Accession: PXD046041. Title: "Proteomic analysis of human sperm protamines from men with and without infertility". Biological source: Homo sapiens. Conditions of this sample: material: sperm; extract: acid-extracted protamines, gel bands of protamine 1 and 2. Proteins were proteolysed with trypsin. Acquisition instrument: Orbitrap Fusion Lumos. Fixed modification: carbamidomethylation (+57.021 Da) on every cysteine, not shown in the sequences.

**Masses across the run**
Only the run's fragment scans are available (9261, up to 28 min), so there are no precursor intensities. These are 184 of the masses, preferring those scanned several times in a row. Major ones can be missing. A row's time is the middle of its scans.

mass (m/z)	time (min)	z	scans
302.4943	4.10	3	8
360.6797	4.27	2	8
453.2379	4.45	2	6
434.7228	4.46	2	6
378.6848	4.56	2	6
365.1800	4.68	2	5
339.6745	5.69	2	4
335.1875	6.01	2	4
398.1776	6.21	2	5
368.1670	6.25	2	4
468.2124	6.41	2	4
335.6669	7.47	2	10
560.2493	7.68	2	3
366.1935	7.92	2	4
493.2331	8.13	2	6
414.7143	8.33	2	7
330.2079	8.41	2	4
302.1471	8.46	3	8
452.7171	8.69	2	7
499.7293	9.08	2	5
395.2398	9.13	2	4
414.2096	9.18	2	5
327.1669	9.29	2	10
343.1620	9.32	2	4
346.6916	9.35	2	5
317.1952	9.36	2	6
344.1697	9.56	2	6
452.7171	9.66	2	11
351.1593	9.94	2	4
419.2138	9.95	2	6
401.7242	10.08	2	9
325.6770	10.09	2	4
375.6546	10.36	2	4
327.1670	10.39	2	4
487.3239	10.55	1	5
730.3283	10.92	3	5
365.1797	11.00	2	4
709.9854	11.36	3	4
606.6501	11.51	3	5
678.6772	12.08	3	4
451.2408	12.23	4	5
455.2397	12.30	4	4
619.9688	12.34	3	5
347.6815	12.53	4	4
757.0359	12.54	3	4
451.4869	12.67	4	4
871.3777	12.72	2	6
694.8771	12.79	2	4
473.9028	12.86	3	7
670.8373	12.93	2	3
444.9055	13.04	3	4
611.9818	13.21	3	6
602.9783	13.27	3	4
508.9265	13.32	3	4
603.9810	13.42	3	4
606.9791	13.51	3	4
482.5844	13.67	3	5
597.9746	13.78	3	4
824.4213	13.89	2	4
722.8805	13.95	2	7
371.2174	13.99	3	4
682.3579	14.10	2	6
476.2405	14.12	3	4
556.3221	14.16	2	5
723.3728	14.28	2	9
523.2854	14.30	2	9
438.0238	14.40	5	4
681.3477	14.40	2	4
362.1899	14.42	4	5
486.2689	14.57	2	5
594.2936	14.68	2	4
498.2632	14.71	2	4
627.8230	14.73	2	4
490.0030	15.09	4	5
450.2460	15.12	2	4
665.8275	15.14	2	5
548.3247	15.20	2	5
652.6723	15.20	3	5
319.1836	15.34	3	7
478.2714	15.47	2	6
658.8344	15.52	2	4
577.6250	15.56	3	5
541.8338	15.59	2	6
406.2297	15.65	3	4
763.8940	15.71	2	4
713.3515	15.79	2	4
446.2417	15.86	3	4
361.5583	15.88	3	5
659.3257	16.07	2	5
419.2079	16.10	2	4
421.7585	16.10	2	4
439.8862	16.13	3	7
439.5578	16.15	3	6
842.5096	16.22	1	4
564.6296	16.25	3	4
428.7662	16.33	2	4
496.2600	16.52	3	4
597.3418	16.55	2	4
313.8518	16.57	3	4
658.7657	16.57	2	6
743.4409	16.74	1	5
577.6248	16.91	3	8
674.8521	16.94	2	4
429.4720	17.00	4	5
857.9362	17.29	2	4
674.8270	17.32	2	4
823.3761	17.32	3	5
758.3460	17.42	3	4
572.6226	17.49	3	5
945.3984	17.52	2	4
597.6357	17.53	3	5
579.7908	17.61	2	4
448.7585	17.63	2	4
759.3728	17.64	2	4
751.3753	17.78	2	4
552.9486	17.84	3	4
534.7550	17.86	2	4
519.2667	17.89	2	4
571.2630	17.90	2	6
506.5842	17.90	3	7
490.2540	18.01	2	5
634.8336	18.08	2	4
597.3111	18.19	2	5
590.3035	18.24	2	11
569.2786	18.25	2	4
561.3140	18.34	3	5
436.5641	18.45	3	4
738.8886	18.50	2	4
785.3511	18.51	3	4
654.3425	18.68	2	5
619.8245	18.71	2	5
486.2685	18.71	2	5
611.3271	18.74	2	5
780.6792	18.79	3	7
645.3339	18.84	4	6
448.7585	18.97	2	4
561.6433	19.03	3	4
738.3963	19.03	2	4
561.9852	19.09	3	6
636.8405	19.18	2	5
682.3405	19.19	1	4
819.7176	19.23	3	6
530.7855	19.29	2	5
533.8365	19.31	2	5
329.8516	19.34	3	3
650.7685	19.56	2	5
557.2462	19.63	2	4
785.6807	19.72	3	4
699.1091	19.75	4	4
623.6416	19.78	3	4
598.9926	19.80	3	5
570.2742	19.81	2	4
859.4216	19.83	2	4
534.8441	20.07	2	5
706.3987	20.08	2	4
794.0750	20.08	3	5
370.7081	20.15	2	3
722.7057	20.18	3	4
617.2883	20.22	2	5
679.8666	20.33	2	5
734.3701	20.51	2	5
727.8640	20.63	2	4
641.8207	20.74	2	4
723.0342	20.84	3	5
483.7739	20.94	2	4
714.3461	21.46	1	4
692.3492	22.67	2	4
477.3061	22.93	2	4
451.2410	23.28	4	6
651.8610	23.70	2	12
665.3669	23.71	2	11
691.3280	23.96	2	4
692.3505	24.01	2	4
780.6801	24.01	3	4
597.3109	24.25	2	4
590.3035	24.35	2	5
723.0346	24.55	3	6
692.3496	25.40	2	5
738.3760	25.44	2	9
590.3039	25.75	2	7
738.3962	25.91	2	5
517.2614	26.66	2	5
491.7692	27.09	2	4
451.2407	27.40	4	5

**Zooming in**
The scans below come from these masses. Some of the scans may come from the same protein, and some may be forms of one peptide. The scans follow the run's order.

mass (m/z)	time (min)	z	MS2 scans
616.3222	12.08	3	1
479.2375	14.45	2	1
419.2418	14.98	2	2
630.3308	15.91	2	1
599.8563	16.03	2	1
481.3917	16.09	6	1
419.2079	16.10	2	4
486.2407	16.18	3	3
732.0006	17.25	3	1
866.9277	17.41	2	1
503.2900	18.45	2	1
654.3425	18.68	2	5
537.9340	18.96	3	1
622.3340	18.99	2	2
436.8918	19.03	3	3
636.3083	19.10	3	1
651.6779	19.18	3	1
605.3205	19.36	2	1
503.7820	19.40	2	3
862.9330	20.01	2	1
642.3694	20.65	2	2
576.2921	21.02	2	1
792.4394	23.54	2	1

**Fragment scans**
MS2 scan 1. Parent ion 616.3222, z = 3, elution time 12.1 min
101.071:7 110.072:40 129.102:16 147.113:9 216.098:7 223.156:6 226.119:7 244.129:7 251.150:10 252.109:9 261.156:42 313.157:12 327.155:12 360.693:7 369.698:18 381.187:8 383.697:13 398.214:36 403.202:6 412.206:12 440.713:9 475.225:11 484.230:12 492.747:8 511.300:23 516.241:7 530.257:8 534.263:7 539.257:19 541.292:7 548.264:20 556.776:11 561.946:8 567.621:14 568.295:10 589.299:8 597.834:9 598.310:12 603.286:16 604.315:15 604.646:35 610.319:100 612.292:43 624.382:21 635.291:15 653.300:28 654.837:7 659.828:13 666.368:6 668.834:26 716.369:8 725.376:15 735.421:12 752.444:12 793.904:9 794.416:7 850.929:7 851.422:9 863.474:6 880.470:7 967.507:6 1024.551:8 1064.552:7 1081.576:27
Top hit: CTNRPFYRIVAAHNK
Chance of being right: 0.60
Alternatives: nothing close
Labelled peaks: 147.113 [y1]; 261.156 [y2]; 398.214 [y3]; 752.444 [y7]; 548.264 [b8²⁺]; 725.376 [b12²⁺]; 793.904 [b13²⁺]; 850.929 [b14²⁺]; 129.102 [y1-H2O]; 244.129 [y2-NH3]; 381.187 [y3-NH3]; 735.421 [y7-NH3]; 539.257 [b8-H2O²⁺]; 716.369 [b12-H2O²⁺]; 610.319 [p-H2O³⁺]; 110.072 [H immonium]

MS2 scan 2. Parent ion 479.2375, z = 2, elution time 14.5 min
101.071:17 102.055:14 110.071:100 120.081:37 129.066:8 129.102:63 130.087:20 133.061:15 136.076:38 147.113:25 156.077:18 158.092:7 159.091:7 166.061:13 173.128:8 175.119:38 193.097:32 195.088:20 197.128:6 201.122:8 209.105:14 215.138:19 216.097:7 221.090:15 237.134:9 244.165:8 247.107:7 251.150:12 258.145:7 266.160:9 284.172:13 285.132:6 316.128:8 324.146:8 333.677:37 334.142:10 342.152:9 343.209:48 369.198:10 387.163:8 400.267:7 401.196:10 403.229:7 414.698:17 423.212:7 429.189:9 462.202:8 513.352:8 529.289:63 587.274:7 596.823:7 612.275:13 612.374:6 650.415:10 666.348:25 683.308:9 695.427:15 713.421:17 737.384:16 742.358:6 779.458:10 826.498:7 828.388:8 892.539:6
Top hit: GYAHWPAR
Chance of being right: 0.98
Alternatives: nothing close
Labelled peaks: 175.119 [y1]; 343.209 [y3]; 529.289 [y4]; 666.348 [y5]; 333.677 [y5²⁺]; 737.384 [y6]; 369.198 [y6²⁺]; 221.090 [b2]; 429.189 [b4]; 158.092 [y1-NH3]; 193.097 [a2]; 401.196 [a4]; 209.105 [internal-AH]; 324.146 [internal-HW]; 110.071 [H immonium]; 136.076 [Y immonium]; 159.091 [W immonium]

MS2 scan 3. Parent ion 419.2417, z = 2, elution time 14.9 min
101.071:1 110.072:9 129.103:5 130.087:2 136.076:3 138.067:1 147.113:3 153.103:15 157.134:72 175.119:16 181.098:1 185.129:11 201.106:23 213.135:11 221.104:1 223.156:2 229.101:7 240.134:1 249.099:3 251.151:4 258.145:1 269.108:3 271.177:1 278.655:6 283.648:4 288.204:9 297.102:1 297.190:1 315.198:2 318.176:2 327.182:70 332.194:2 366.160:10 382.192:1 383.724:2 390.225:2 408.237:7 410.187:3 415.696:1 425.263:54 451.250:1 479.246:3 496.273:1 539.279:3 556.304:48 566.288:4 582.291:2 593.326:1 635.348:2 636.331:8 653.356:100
Top hit: ALPMHIR
Chance of being right: 0.99
Alternatives: nothing close
Labelled peaks: 175.119 [y1]; 288.204 [y2]; 425.263 [y3]; 556.304 [y4]; 278.655 [y4²⁺]; 653.356 [y5]; 327.182 [y5²⁺]; 383.724 [y6²⁺]; 185.129 [b2]; 271.177 [y2-NH3]; 408.237 [y3-NH3]; 539.279 [y4-NH3]; 636.331 [y5-NH3]; 157.134 [a2]; 201.106 [internal-PM-CO]; 223.156 [internal-HI-CO]; 229.101 [internal-PM]; 251.151 [internal-HI]; 269.108 [internal-MH]; 366.160 [internal-PMH]; 382.192 [internal-MHI]; 479.246 [internal-LPMH]; 110.072 [H immonium]

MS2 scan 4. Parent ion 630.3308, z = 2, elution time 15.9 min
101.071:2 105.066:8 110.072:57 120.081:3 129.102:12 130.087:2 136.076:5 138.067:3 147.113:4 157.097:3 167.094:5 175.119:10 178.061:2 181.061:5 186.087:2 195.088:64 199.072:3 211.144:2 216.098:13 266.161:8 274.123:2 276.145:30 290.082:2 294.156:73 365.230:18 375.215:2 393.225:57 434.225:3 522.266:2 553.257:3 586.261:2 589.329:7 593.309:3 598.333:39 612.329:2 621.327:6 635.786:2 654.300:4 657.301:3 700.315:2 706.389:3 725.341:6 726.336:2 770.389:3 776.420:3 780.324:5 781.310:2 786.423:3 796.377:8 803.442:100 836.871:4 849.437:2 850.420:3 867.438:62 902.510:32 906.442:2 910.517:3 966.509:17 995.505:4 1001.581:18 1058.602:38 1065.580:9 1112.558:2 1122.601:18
Top hit: HGVVPLATYM(ox)R
Chance of being right: 0.99
Alternatives: nothing close
Labelled peaks: 175.119 [y1]; 586.261 [y4]; 657.301 [y5]; 770.389 [y6]; 867.438 [y7]; 434.225 [y7²⁺]; 966.509 [y8]; 1065.580 [y9]; 1122.601 [y10]; 195.088 [b2]; 294.156 [b3]; 393.225 [b4]; 522.266 [y4-CH4SO]; 593.309 [y5-CH4SO]; 706.389 [y6-CH4SO]; 803.442 [y7-CH4SO]; 849.437 [y7-H2O]; 850.420 [y7-NH3]; 902.510 [y8-CH4SO]; 1001.581 [y9-CH4SO]; 1058.602 [y10-CH4SO]; 276.145 [b3-H2O]; 375.215 [b4-H2O]; 167.094 [a2]; 266.161 [a3]; 365.230 [a4]; 598.333 [p-CH4SO²⁺]; 621.327 [p-H2O²⁺]; 129.102 [internal-GV-CO]; 157.097 [internal-GV]; 211.144 [internal-PL]; 110.072 [H immonium]; 136.076 [Y immonium]

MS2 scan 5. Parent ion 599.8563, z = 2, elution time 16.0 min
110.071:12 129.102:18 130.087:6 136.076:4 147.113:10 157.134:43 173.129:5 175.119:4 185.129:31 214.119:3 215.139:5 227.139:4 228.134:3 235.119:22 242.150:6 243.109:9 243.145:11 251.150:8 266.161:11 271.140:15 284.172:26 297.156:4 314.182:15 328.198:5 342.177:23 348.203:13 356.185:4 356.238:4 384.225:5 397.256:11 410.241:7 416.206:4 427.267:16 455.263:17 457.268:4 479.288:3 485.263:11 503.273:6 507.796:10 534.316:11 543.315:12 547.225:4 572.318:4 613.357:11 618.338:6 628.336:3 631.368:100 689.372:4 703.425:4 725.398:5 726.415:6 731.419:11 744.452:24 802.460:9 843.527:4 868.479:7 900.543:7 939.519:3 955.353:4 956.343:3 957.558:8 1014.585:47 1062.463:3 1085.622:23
Top hit: LAGKELRFHK
Chance of being right: 0.75
Alternatives: nothing close
Labelled peaks: 147.113 [y1]; 284.172 [y2]; 957.558 [y7]; 479.288 [y7²⁺]; 1014.585 [y8]; 507.796 [y8²⁺]; 1085.622 [y9]; 543.315 [y9²⁺]; 185.129 [b2]; 242.150 [b3]; 129.102 [y1-H2O]; 130.087 [y1-NH3]; 266.161 [y2-H2O]; 157.134 [a2]; 110.071 [H immonium]

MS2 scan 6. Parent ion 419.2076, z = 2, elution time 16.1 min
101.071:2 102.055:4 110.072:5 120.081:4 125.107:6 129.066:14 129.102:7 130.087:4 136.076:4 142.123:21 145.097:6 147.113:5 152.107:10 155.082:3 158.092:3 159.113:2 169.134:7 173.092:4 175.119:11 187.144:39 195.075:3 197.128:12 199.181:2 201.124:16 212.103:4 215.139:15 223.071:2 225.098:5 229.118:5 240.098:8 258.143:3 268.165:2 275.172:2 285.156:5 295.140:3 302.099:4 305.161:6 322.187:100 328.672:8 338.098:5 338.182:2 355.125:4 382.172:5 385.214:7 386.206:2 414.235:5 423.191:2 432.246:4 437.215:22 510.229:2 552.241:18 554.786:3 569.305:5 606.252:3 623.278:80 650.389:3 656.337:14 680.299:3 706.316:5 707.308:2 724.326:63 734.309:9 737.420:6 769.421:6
Top hit: LTADDFR
Chance of being right: 0.98
Alternatives: nothing close
Labelled peaks: 175.119 [y1]; 322.187 [y2]; 437.215 [y3]; 552.241 [y4]; 623.278 [y5]; 724.326 [y6]; 215.139 [b2]; 158.092 [y1-NH3]; 305.161 [y2-NH3]; 606.252 [y5-NH3]; 706.316 [y6-H2O]; 197.128 [b2-H2O]; 268.165 [b3-H2O]; 187.144 [a2]; 145.097 [internal-TA-CO]; 155.082 [internal-TA-H2O]; 173.092 [internal-TA]; 302.099 [internal-ADD]; 120.081 [F immonium]

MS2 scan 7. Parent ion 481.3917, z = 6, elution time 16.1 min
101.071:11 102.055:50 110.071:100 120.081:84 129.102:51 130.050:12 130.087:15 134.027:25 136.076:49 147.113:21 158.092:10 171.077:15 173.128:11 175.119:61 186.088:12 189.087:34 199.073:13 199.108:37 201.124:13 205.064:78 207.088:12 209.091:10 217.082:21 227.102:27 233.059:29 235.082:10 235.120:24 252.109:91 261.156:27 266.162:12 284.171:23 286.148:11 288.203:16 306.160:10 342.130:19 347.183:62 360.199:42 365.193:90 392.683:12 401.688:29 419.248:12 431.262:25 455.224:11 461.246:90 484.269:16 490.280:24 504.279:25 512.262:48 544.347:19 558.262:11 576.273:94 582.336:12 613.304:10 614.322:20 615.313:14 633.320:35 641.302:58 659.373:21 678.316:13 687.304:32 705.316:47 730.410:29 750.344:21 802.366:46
Top hit: no peptide assigned

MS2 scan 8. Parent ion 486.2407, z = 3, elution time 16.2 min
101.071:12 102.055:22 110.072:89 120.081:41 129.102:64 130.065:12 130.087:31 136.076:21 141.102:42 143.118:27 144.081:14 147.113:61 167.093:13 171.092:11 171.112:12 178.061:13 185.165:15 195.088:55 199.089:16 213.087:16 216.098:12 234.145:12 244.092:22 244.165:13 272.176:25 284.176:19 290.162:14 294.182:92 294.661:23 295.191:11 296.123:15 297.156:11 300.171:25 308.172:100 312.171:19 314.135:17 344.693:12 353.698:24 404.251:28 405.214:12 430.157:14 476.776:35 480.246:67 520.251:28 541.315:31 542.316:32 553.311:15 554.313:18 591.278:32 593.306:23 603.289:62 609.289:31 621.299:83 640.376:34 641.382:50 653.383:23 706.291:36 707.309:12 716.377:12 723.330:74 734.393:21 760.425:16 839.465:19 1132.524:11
Top hit: LGHPDTLNQ(deam)GEFK
Chance of being right: 0.95
Alternatives: nothing close
Labelled peaks: 147.113 [y1]; 294.182 [y2]; 480.246 [y4]; 609.289 [y5]; 723.330 [y6]; 171.112 [b2]; 308.172 [b3]; 520.251 [b5]; 621.299 [b6]; 129.102 [y1-H2O]; 130.087 [y1-NH3]; 405.214 [y3-H2O]; 591.278 [y5-H2O]; 1132.524 [y10-NH3]; 290.162 [b3-H2O]; 603.289 [b6-H2O]; 716.377 [b7-H2O]; 143.118 [a2]; 593.306 [a6]; 167.093 [internal-GH-CO]; 195.088 [internal-GH]; 213.087 [internal-PD]; 216.098 [internal-NQ(deam)-CO]; 244.092 [internal-NQ(deam)]; 296.123 [internal-PDT-H2O]; 314.135 [internal-PDT]; 430.157 [internal-NQ(deam)GE]; 102.055 [E immonium]; 110.072 [H immonium]; 120.081 [F immonium]

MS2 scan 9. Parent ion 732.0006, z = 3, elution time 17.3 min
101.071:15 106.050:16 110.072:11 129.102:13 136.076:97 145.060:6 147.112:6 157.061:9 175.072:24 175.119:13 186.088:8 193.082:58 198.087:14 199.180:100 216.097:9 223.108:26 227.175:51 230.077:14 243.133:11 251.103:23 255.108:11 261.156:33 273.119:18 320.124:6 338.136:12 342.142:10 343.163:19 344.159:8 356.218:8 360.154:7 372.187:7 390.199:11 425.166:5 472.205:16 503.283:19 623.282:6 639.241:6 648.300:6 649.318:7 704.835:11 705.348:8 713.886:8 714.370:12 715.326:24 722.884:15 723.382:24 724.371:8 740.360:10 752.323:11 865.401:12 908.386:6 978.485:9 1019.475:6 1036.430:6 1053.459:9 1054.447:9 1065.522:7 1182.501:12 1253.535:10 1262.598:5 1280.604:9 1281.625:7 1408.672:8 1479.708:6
Top hit: LLEGEDAHLSSQQASGQSYSS
Chance of being right: 0.99
Alternatives: nothing close
Labelled peaks: 106.050 [y1]; 193.082 [y2]; 227.175 [b2]; 356.218 [b3]; 865.401 [b8]; 978.485 [b9]; 1065.522 [b10]; 1280.604 [b12]; 1408.672 [b13]; 704.835 [b13²⁺]; 1479.708 [b14]; 740.360 [b14²⁺]; 175.072 [y2-H2O]; 338.136 [y3-H2O]; 425.166 [y4-H2O]; 1262.598 [b12-H2O]; 199.180 [a2]; 145.060 [internal-SG]; 186.088 [internal-GQ]; 198.087 [internal-SQ-H2O]; 216.097 [internal-SQ]; 223.108 [internal-SY-CO]; 243.133 [internal-LE]; 251.103 [internal-SY]; 255.108 [internal-SGQ-H2O]; 273.119 [internal-SGQ]; 344.159 [internal-SQQ]; 360.154 [internal-SGQS]; 101.071 [Q immonium]; 110.072 [H immonium]; 136.076 [Y immonium]

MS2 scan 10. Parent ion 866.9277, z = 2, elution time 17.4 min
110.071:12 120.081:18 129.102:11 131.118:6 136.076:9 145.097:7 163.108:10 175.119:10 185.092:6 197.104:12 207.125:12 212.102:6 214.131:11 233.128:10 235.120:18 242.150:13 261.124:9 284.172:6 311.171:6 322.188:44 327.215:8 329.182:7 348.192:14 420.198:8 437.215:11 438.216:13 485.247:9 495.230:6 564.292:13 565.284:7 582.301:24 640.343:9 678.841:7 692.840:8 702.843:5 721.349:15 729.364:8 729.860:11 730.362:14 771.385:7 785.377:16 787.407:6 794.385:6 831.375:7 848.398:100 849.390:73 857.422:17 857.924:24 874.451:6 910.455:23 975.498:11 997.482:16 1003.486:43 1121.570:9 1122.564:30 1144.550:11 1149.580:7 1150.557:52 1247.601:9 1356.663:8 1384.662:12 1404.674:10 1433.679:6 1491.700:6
Top hit: LQSPYFSPSASFHHK
Chance of being right: 0.90
Alternatives: nothing close
Labelled peaks: 284.172 [y2]; 910.455 [y8]; 997.482 [y9]; 1144.550 [y10]; 1404.674 [y12]; 702.843 [y12²⁺]; 1491.700 [y13]; 242.150 [b2]; 329.182 [b3]; 129.102 [y1-H2O]; 311.171 [b3-H2O]; 857.924 [p-H2O²⁺]; 110.071 [H immonium]; 120.081 [F immonium]; 136.076 [Y immonium]

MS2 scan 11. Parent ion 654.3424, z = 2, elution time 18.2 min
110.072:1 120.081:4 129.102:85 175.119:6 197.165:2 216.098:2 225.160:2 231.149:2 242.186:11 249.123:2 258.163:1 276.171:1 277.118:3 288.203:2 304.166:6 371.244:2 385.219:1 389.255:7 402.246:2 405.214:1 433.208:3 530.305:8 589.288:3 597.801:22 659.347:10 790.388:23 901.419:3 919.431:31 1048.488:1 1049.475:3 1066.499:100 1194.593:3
Top hit: IKFEMEQNLR
Chance of being right: 0.99
Alternatives: nothing close
Labelled peaks: 175.119 [y1]; 288.203 [y2]; 402.246 [y3]; 530.305 [y4]; 659.347 [y5]; 790.388 [y6]; 919.431 [y7]; 1066.499 [y8]; 1194.593 [y9]; 597.801 [y9²⁺]; 242.186 [b2]; 389.255 [b3]; 385.219 [y3-NH3]; 901.419 [y7-H2O]; 1048.488 [y8-H2O]; 1049.475 [y8-NH3]; 589.288 [y9-NH3²⁺]; 225.160 [b2-NH3]; 371.244 [b3-H2O]; 249.123 [internal-FE-CO]; 276.171 [internal-KF]; 277.118 [internal-FE]; 405.214 [internal-KFE]; 120.081 [F immonium]

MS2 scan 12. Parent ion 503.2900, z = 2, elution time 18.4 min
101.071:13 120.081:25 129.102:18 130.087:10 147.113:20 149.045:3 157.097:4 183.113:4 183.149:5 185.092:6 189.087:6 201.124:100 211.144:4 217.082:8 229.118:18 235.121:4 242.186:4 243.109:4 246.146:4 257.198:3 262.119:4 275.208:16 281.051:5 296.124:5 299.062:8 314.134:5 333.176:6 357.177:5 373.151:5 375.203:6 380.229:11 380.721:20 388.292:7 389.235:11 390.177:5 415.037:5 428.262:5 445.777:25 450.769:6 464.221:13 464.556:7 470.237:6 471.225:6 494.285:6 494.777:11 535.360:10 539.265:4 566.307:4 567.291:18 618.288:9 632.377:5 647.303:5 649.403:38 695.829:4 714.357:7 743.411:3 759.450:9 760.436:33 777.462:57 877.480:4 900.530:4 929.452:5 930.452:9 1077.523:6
Top hit: DLQNFLKK
Chance of being right: 0.99
Alternatives: nothing close
Labelled peaks: 147.113 [y1]; 275.208 [y2]; 388.292 [y3]; 535.360 [y4]; 649.403 [y5]; 777.462 [y6]; 389.235 [y6²⁺]; 445.777 [y7²⁺]; 229.118 [b2]; 357.177 [b3]; 618.288 [b5]; 129.102 [y1-H2O]; 130.087 [y1-NH3]; 257.198 [y2-H2O]; 632.377 [y5-NH3]; 760.436 [y6-NH3]; 380.721 [y6-NH3²⁺]; 201.124 [a2]; 494.285 [p-H2O²⁺]; 494.777 [p-NH3²⁺]; 242.186 [internal-LK]; 243.109 [internal-QN]; 262.119 [internal-NF]; 375.203 [internal-NFL]; 390.177 [internal-QNF]; 101.071 [Q immonium]; 120.081 [F immonium]

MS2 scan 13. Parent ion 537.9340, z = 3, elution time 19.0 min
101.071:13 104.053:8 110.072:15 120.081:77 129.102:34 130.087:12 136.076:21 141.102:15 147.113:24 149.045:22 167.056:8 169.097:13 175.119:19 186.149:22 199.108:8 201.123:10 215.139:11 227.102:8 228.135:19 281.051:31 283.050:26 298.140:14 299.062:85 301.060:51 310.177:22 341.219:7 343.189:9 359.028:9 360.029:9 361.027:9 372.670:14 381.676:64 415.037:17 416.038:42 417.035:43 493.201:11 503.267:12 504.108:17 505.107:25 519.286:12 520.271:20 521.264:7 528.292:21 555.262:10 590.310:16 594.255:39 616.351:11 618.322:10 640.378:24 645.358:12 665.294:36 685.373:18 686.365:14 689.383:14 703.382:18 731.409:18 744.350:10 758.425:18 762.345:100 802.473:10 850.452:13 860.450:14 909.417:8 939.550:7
Top hit: M(ox)KLNISFPATGCQ(deam)K
Chance of being right: 0.98
Alternatives: nothing close
Labelled peaks: 147.113 [y1]; 594.255 [y5]; 665.294 [y6]; 762.345 [y7]; 381.676 [y7²⁺]; 909.417 [y8]; 503.267 [b4]; 616.351 [b5]; 703.382 [b6]; 850.452 [b7]; 129.102 [y1-H2O]; 130.087 [y1-NH3]; 372.670 [y7-H2O²⁺]; 685.373 [b6-H2O]; 343.189 [b6-H2O²⁺]; 341.219 [internal-LNI]; 104.053 [M immonium]; 120.081 [F immonium]

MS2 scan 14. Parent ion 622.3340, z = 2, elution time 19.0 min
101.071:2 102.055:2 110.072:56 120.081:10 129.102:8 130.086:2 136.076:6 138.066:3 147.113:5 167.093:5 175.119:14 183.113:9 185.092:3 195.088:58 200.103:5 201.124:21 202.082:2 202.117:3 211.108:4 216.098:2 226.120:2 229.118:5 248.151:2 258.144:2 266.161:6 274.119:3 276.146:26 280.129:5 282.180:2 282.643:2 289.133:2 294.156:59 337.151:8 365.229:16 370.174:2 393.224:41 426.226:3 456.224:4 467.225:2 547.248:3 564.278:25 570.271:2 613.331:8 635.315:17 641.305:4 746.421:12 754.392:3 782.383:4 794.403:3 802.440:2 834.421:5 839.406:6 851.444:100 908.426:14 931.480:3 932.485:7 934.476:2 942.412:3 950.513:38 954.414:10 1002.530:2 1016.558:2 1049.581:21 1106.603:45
Relative to scan 4, the neutral mass is about 15.99 Da lighter. The peaks in common include scan 4's b2, b3, b4 and y1. Moved by the same mass, divided by the ion's charge: scan 4's y4 to 570.271, y5 to 641.305, y6 to 754.392, y7 to 851.444, y7²⁺ to 426.226.
Top hit: HGVVPLATYMR
Chance of being right: 0.99
Alternatives: nothing close
Labelled peaks: 175.119 [y1]; 570.271 [y4]; 641.305 [y5]; 754.392 [y6]; 851.444 [y7]; 426.226 [y7²⁺]; 950.513 [y8]; 1049.581 [y9]; 1106.603 [y10]; 195.088 [b2]; 294.156 [b3]; 393.224 [b4]; 289.133 [y2-NH3]; 834.421 [y7-NH3]; 276.146 [b3-H2O]; 167.093 [a2]; 266.161 [a3]; 365.229 [a4]; 613.331 [p-H2O²⁺]; 282.180 [internal-PLA]; 110.072 [H immonium]; 136.076 [Y immonium]

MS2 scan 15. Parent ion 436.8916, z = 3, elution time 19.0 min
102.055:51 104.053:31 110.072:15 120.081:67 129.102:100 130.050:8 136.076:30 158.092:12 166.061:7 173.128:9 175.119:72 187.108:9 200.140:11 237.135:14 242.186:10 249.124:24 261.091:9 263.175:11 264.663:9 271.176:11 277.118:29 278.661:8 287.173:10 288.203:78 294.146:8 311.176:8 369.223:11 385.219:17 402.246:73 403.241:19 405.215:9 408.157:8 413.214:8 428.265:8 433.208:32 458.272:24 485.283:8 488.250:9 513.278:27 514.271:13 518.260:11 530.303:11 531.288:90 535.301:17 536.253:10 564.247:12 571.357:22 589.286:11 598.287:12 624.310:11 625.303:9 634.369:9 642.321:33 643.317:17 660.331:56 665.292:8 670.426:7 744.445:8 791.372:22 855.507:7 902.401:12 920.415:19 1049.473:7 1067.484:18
Relative to scan 11, the neutral mass is about 0.98 Da heavier. Recurring here: that scan's b2, y1, y2 and y3. Shifted by that mass: that scan's y4 to 531.288, y5 to 660.331, y6 to 791.372, y7 to 920.415, y8 to 1067.484.
Top hit: IKFEMEQ(deam)NLR
Chance of being right: 0.95
Alternatives: nothing close
Labelled peaks: 175.119 [y1]; 288.203 [y2]; 402.246 [y3]; 531.288 [y4]; 660.331 [y5]; 791.372 [y6]; 920.415 [y7]; 1067.484 [y8]; 598.287 [y9²⁺]; 242.186 [b2]; 158.092 [y1-NH3]; 271.176 [y2-NH3]; 385.219 [y3-NH3]; 513.278 [y4-H2O]; 642.321 [y5-H2O]; 902.401 [y7-H2O]; 1049.473 [y8-H2O]; 589.286 [y9-H2O²⁺]; 249.124 [internal-FE-CO]; 261.091 [internal-EM]; 277.118 [internal-FE]; 405.215 [internal-KFE]; 408.157 [internal-FEM]; 536.253 [internal-KFEM]; 102.055 [E immonium]; 104.053 [M immonium]; 120.081 [F immonium]

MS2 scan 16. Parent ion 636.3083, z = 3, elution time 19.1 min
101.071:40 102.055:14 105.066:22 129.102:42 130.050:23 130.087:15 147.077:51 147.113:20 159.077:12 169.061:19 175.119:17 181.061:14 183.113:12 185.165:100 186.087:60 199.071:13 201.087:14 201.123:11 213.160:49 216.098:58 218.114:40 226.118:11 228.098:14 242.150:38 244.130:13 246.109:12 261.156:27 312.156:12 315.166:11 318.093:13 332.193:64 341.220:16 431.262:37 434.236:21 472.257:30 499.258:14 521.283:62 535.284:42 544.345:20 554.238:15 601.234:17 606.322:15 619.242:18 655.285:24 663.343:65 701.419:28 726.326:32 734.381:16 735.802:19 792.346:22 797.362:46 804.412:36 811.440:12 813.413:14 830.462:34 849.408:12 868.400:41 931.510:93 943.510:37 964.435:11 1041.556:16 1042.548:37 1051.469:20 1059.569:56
Top hit: SASLQQQISDDAGATTSAR
Chance of being right: 0.99
Alternatives: nothing close
Labelled peaks: 175.119 [y1]; 434.236 [y4]; 535.284 [y5]; 606.322 [y6]; 663.343 [y7]; 734.381 [y8]; 849.408 [y9]; 964.435 [y10]; 1051.469 [y11]; 159.077 [b2]; 246.109 [b3]; 228.098 [b3-H2O]; 218.114 [a3]; 101.071 [Q immonium]

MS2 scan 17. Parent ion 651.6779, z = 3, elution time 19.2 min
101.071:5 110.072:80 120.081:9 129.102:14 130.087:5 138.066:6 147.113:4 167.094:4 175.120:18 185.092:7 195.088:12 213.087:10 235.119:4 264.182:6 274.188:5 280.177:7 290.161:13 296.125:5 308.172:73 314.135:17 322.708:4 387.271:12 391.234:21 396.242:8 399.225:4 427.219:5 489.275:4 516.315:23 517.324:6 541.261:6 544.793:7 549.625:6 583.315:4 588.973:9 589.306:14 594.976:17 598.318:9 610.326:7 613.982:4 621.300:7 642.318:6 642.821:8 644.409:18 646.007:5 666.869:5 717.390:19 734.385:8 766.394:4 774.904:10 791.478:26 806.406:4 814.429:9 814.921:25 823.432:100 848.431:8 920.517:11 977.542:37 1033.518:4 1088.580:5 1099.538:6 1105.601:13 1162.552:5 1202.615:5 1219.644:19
Relative to scan 8, the neutral mass is about 496.31 Da heavier. Shared peaks include scan 8's b3 and b6. Moved by the same mass: scan 8's y5 to 1105.601 (y9 here), y6 to 1219.644 (y10 here).
Top hit: LGHPDTLNQGEFKELVR
Chance of being right: 0.99
Alternatives: nothing close
Labelled peaks: 175.120 [y1]; 274.188 [y2]; 387.271 [y3]; 516.315 [y4]; 644.409 [y5]; 322.708 [y5²⁺]; 791.478 [y6]; 396.242 [y6²⁺]; 920.517 [y7]; 977.542 [y8]; 489.275 [y8²⁺]; 1105.601 [y9]; 1219.644 [y10]; 610.326 [y10²⁺]; 666.869 [y11²⁺]; 717.390 [y12²⁺]; 774.904 [y13²⁺]; 823.432 [y14²⁺]; 594.976 [y15³⁺]; 613.982 [y16³⁺]; 308.172 [b3]; 621.300 [b6]; 734.385 [b7]; 848.431 [b8]; 1162.552 [b11]; 1088.580 [y9-NH3]; 544.793 [y9-NH3²⁺]; 1202.615 [y10-NH3]; 766.394 [y13-NH3²⁺]; 814.429 [y14-H2O²⁺]; 814.921 [y14-NH3²⁺]; 290.161 [b3-H2O]; 280.177 [a3]; 646.007 [p-NH3³⁺]; 167.094 [internal-GH-CO]; 185.092 [internal-PD-CO]; 195.088 [internal-GH]; 213.087 [internal-PD]; 235.119 [internal-HP]; 296.125 [internal-PDT-H2O]; 314.135 [internal-PDT]; 427.219 [internal-PDTL]; 541.261 [internal-PDTLN]; 101.071 [Q immonium]; 110.072 [H immonium]; 120.081 [F immonium]

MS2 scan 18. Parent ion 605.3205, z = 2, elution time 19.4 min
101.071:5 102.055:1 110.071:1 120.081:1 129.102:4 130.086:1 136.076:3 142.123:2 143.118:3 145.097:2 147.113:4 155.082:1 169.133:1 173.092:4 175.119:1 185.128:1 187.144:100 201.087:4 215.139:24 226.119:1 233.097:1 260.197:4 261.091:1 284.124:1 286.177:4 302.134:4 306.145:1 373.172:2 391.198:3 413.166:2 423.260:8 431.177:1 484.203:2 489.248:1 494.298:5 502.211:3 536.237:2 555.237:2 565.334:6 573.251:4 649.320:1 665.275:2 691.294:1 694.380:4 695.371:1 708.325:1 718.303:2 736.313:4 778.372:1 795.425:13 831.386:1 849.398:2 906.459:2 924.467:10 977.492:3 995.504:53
Top hit: TIAETEAAYLK
Chance of being right: 0.99
Alternatives: nothing close
Labelled peaks: 147.113 [y1]; 260.197 [y2]; 423.260 [y3]; 494.298 [y4]; 565.334 [y5]; 694.380 [y6]; 795.425 [y7]; 924.467 [y8]; 995.504 [y9]; 215.139 [b2]; 286.177 [b3]; 129.102 [y1-H2O]; 130.086 [y1-NH3]; 906.459 [y8-H2O]; 977.492 [y9-H2O]; 489.248 [y9-H2O²⁺]; 187.144 [a2]; 173.092 [internal-AE-CO]; 185.128 [internal-IA]; 201.087 [internal-AE]; 284.124 [internal-AET-H2O]; 302.134 [internal-AET]; 306.145 [internal-AAY]; 373.172 [internal-TEAA]; 431.177 [internal-AETE]; 102.055 [E immonium]; 136.076 [Y immonium]

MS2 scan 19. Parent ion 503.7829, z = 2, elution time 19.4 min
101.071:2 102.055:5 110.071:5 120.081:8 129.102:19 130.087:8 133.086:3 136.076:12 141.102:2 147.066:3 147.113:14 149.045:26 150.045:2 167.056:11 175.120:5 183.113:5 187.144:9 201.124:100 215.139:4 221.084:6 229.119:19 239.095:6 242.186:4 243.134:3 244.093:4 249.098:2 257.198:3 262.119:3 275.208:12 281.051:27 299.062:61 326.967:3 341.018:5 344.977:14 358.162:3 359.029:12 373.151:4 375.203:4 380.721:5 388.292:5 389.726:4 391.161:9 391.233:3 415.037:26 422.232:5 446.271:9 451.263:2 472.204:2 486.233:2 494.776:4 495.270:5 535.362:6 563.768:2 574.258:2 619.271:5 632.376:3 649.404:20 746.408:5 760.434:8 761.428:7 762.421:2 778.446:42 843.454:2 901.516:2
Relative to scan 12, this peptide measures about 0.99 Da heavier. Recurring here: that scan's b2, y1, y2, y3, y4 and y5. Shifted by that mass, divided by the ion's charge: that scan's b3 to 358.162, b5 to 619.271, y6 to 778.446, y6²⁺ to 389.726, y7²⁺ to 446.271.
Top hit: DLQ(deam)NFLKK
Chance of being right: 0.99
Alternatives: nothing close
Labelled peaks: 147.113 [y1]; 275.208 [y2]; 388.292 [y3]; 535.362 [y4]; 649.404 [y5]; 778.446 [y6]; 389.726 [y6²⁺]; 446.271 [y7²⁺]; 229.119 [b2]; 358.162 [b3]; 472.204 [b4]; 619.271 [b5]; 129.102 [y1-H2O]; 130.087 [y1-NH3]; 257.198 [y2-H2O]; 632.376 [y5-NH3]; 201.124 [a2]; 494.776 [p-H2O²⁺]; 495.270 [p-NH3²⁺]; 215.139 [internal-LQ(deam)-CO]; 242.186 [internal-LK]; 243.134 [internal-LQ(deam)]; 244.093 [internal-Q(deam)N]; 262.119 [internal-NF]; 375.203 [internal-NFL]; 391.161 [internal-Q(deam)NF]; 120.081 [F immonium]

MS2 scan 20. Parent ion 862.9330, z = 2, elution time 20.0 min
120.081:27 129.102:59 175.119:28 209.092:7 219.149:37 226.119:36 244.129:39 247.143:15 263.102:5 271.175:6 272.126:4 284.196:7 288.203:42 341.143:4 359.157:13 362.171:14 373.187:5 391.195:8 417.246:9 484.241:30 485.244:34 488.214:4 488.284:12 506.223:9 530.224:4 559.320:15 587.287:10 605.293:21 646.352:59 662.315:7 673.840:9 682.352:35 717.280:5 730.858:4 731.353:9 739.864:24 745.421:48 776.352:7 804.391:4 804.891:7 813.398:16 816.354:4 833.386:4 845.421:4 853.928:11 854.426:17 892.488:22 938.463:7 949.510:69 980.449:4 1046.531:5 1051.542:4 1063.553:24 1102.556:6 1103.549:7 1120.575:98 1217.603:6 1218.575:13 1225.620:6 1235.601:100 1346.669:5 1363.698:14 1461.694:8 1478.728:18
Top hit: VFDKDGNGFVSAAELR
Chance of being right: 0.99
Alternatives: nothing close
Labelled peaks: 175.119 [y1]; 288.203 [y2]; 417.246 [y3]; 488.284 [y4]; 559.320 [y5]; 646.352 [y6]; 745.421 [y7]; 892.488 [y8]; 949.510 [y9]; 1063.553 [y10]; 1120.575 [y11]; 1235.601 [y12]; 1363.698 [y13]; 682.352 [y13²⁺]; 1478.728 [y14]; 739.864 [y14²⁺]; 813.398 [y15²⁺]; 247.143 [b2]; 362.171 [b3]; 605.293 [b5]; 662.315 [b6]; 776.352 [b7]; 833.386 [b8]; 980.449 [b9]; 271.175 [y2-NH3]; 1046.531 [y10-NH3]; 1102.556 [y11-H2O]; 1103.549 [y11-NH3]; 1218.575 [y12-NH3]; 1346.669 [y13-NH3]; 673.840 [y13-NH3²⁺]; 1461.694 [y14-NH3]; 730.858 [y14-H2O²⁺]; 731.353 [y14-NH3²⁺]; 804.391 [y15-H2O²⁺]; 804.891 [y15-NH3²⁺]; 587.287 [b5-H2O]; 816.354 [b8-NH3]; 219.149 [a2]; 853.928 [p-H2O²⁺]; 854.426 [p-NH3²⁺]; 244.129 [internal-DK]; 263.102 [internal-FD]; 272.126 [internal-AAE]; 359.157 [internal-DKD]; 391.195 [internal-FDK]; 506.223 [internal-FDKD]; 120.081 [F immonium]

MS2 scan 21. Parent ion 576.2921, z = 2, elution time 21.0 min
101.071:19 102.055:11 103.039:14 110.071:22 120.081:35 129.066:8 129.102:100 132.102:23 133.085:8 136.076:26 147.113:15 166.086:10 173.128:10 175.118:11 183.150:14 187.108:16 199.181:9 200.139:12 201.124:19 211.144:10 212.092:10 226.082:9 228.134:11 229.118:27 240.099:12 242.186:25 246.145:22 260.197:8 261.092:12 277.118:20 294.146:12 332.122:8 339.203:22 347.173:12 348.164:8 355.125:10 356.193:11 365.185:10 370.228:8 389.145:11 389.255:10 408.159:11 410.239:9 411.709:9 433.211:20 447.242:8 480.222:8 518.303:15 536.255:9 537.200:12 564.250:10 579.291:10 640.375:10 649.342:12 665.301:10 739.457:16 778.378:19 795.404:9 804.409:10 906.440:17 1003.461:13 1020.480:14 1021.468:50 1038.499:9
Against scan 11, the neutral mass is about 156.10 Da lighter. Recurring here: that scan's b2 and b3. Shifted by that mass: scan 11's y2 to 132.102 (y1 here), y3 to 246.145 (y2 here), y9 to 1038.499 (y8 here).
Top hit: IKFEMEQNL
Chance of being right: 0.99
Alternatives: nothing close
Labelled peaks: 132.102 [y1]; 246.145 [y2]; 1038.499 [y8]; 242.186 [b2]; 389.255 [b3]; 518.303 [b4]; 649.342 [b5]; 778.378 [b6]; 906.440 [b7]; 1020.480 [b8]; 228.134 [y2-H2O]; 229.118 [y2-NH3]; 356.193 [y3-H2O]; 1021.468 [y8-NH3]; 1003.461 [b8-NH3]; 408.159 [internal-FEM]; 536.255 [internal-KFEM]; 537.200 [internal-FEME]; 101.071 [Q immonium]; 102.055 [E immonium]; 120.081 [F immonium]

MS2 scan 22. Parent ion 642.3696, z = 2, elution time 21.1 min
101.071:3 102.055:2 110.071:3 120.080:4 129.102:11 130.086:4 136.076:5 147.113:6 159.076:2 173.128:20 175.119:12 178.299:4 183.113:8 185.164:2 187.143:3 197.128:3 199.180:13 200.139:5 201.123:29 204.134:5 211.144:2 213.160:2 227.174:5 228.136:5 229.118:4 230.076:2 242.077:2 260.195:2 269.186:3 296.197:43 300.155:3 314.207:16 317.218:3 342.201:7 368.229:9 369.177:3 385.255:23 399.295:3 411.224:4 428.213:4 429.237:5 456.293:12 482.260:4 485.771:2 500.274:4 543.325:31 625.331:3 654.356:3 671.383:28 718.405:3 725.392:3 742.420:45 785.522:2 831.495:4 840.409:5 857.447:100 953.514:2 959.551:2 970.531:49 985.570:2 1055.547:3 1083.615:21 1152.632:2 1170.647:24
Top hit: ISLLDAQSAPLR
Chance of being right: 0.99
Alternatives: nothing close
Labelled peaks: 175.119 [y1]; 385.255 [y3]; 456.293 [y4]; 543.325 [y5]; 671.383 [y6]; 742.420 [y7]; 857.447 [y8]; 970.531 [y9]; 485.771 [y9²⁺]; 1083.615 [y10]; 1170.647 [y11]; 201.123 [b2]; 314.207 [b3]; 368.229 [y3-NH3]; 654.356 [y6-NH3]; 725.392 [y7-NH3]; 953.514 [y9-NH3]; 1152.632 [y11-H2O]; 183.113 [b2-H2O]; 296.197 [b3-H2O]; 173.128 [a2]; 159.076 [internal-SA]; 199.180 [internal-LL-CO]; 211.144 [internal-PL]; 227.174 [internal-LL]; 229.118 [internal-LD]; 300.155 [internal-LDA]; 342.201 [internal-LLD]; 428.213 [internal-LDAQ]; 429.237 [internal-SLLD]; 101.071 [Q immonium]

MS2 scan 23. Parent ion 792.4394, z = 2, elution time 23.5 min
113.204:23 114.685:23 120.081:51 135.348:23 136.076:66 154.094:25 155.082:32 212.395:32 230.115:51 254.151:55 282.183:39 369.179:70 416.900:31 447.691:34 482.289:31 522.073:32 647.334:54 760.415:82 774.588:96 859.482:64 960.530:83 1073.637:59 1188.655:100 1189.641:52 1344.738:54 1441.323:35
Top hit: AAPGVDLTVLLNNMR
Chance of being right: 0.90
Alternatives: nothing close
Labelled peaks: 647.334 [y5]; 760.415 [y6]; 859.482 [y7]; 960.530 [y8]; 1188.655 [y10]; 1344.738 [y12]; 254.151 [internal-PGV]; 369.179 [internal-PGVD]

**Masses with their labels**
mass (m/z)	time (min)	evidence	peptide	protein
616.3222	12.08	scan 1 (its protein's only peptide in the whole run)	CTNRPFYRIVAAHNK (uncertain)	MRPS16, if the peptide is right (rests on one peptide)
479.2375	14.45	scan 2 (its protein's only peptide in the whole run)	GYAHWPAR	HDGFL1 (rests on one peptide)
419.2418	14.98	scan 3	ALPMHIR	LGB of Bos taurus, a contaminant
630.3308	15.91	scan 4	HGVVPLATYM(ox)R	RPL21
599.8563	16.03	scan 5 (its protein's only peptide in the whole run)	LAGKELRFHK (uncertain)	LIX1L, if the peptide is right (rests on one peptide)
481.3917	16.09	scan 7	unlabelled	-
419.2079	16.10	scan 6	LTADDFR	KRT27 (or a close relative), a contaminant
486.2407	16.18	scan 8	LGHPDTLNQ(deam)GEFK	S100A9
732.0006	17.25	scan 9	LLEGEDAHLSSQQASGQSYSS	KRT16 (or a close relative), a contaminant
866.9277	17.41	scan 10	LQSPYFSPSASFHHK	CBY2
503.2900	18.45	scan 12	DLQNFLKK	S100A9
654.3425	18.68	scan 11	IKFEMEQNLR	KRT9 (or a close relative), a contaminant
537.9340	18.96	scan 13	M(ox)KLNISFPATGCQ(deam)K	RPS6
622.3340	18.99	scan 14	HGVVPLATYMR	RPL21
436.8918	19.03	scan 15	IKFEMEQ(deam)NLR	KRT9 (or a close relative), a contaminant
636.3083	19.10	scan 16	SASLQQQISDDAGATTSAR	KRT27 (or a close relative), a contaminant
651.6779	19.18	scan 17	LGHPDTLNQGEFKELVR	S100A9
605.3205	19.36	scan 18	TIAETEAAYLK	SSNA1
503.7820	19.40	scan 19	DLQ(deam)NFLKK	S100A9
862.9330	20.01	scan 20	VFDKDGNGFVSAAELR	CALML3
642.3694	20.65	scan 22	ISLLDAQSAPLR	LGB of Bos taurus, a contaminant
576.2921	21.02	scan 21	IKFEMEQNL	KRT9 (or a close relative), a contaminant
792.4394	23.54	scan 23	AAPGVDLTVLLNNMR	KRT27 (or a close relative), a contaminant

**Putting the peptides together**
- Scans 3 and 22: 2 peptides of Beta-lactoglobulin (LGB, P02754, Bos taurus), a common contaminant. These scans cover residues 45-56 and 158-164 of its 178 residues.
- Scans 6, 16 and 23: 3 peptides of Keratin, type I cytoskeletal 27 (KRT27, Q7Z3Y8), a common contaminant. These scans cover residues 168-174, 247-261 and 283-301 of its 459 residues. 2 of the peptides could also come from a close relative.
- Scans 8, 12, 17 and 19: 3 peptides of Protein S100-A9 (S100A9, P06702). These scans cover residues 26-42 and 44-51 of its 114 residues.
- Scans 11, 15 and 21: 2 peptides of Keratin, type I cytoskeletal 9 (KRT9, P35527), a common contaminant. These scans cover residues 241-250 of its 623 residues.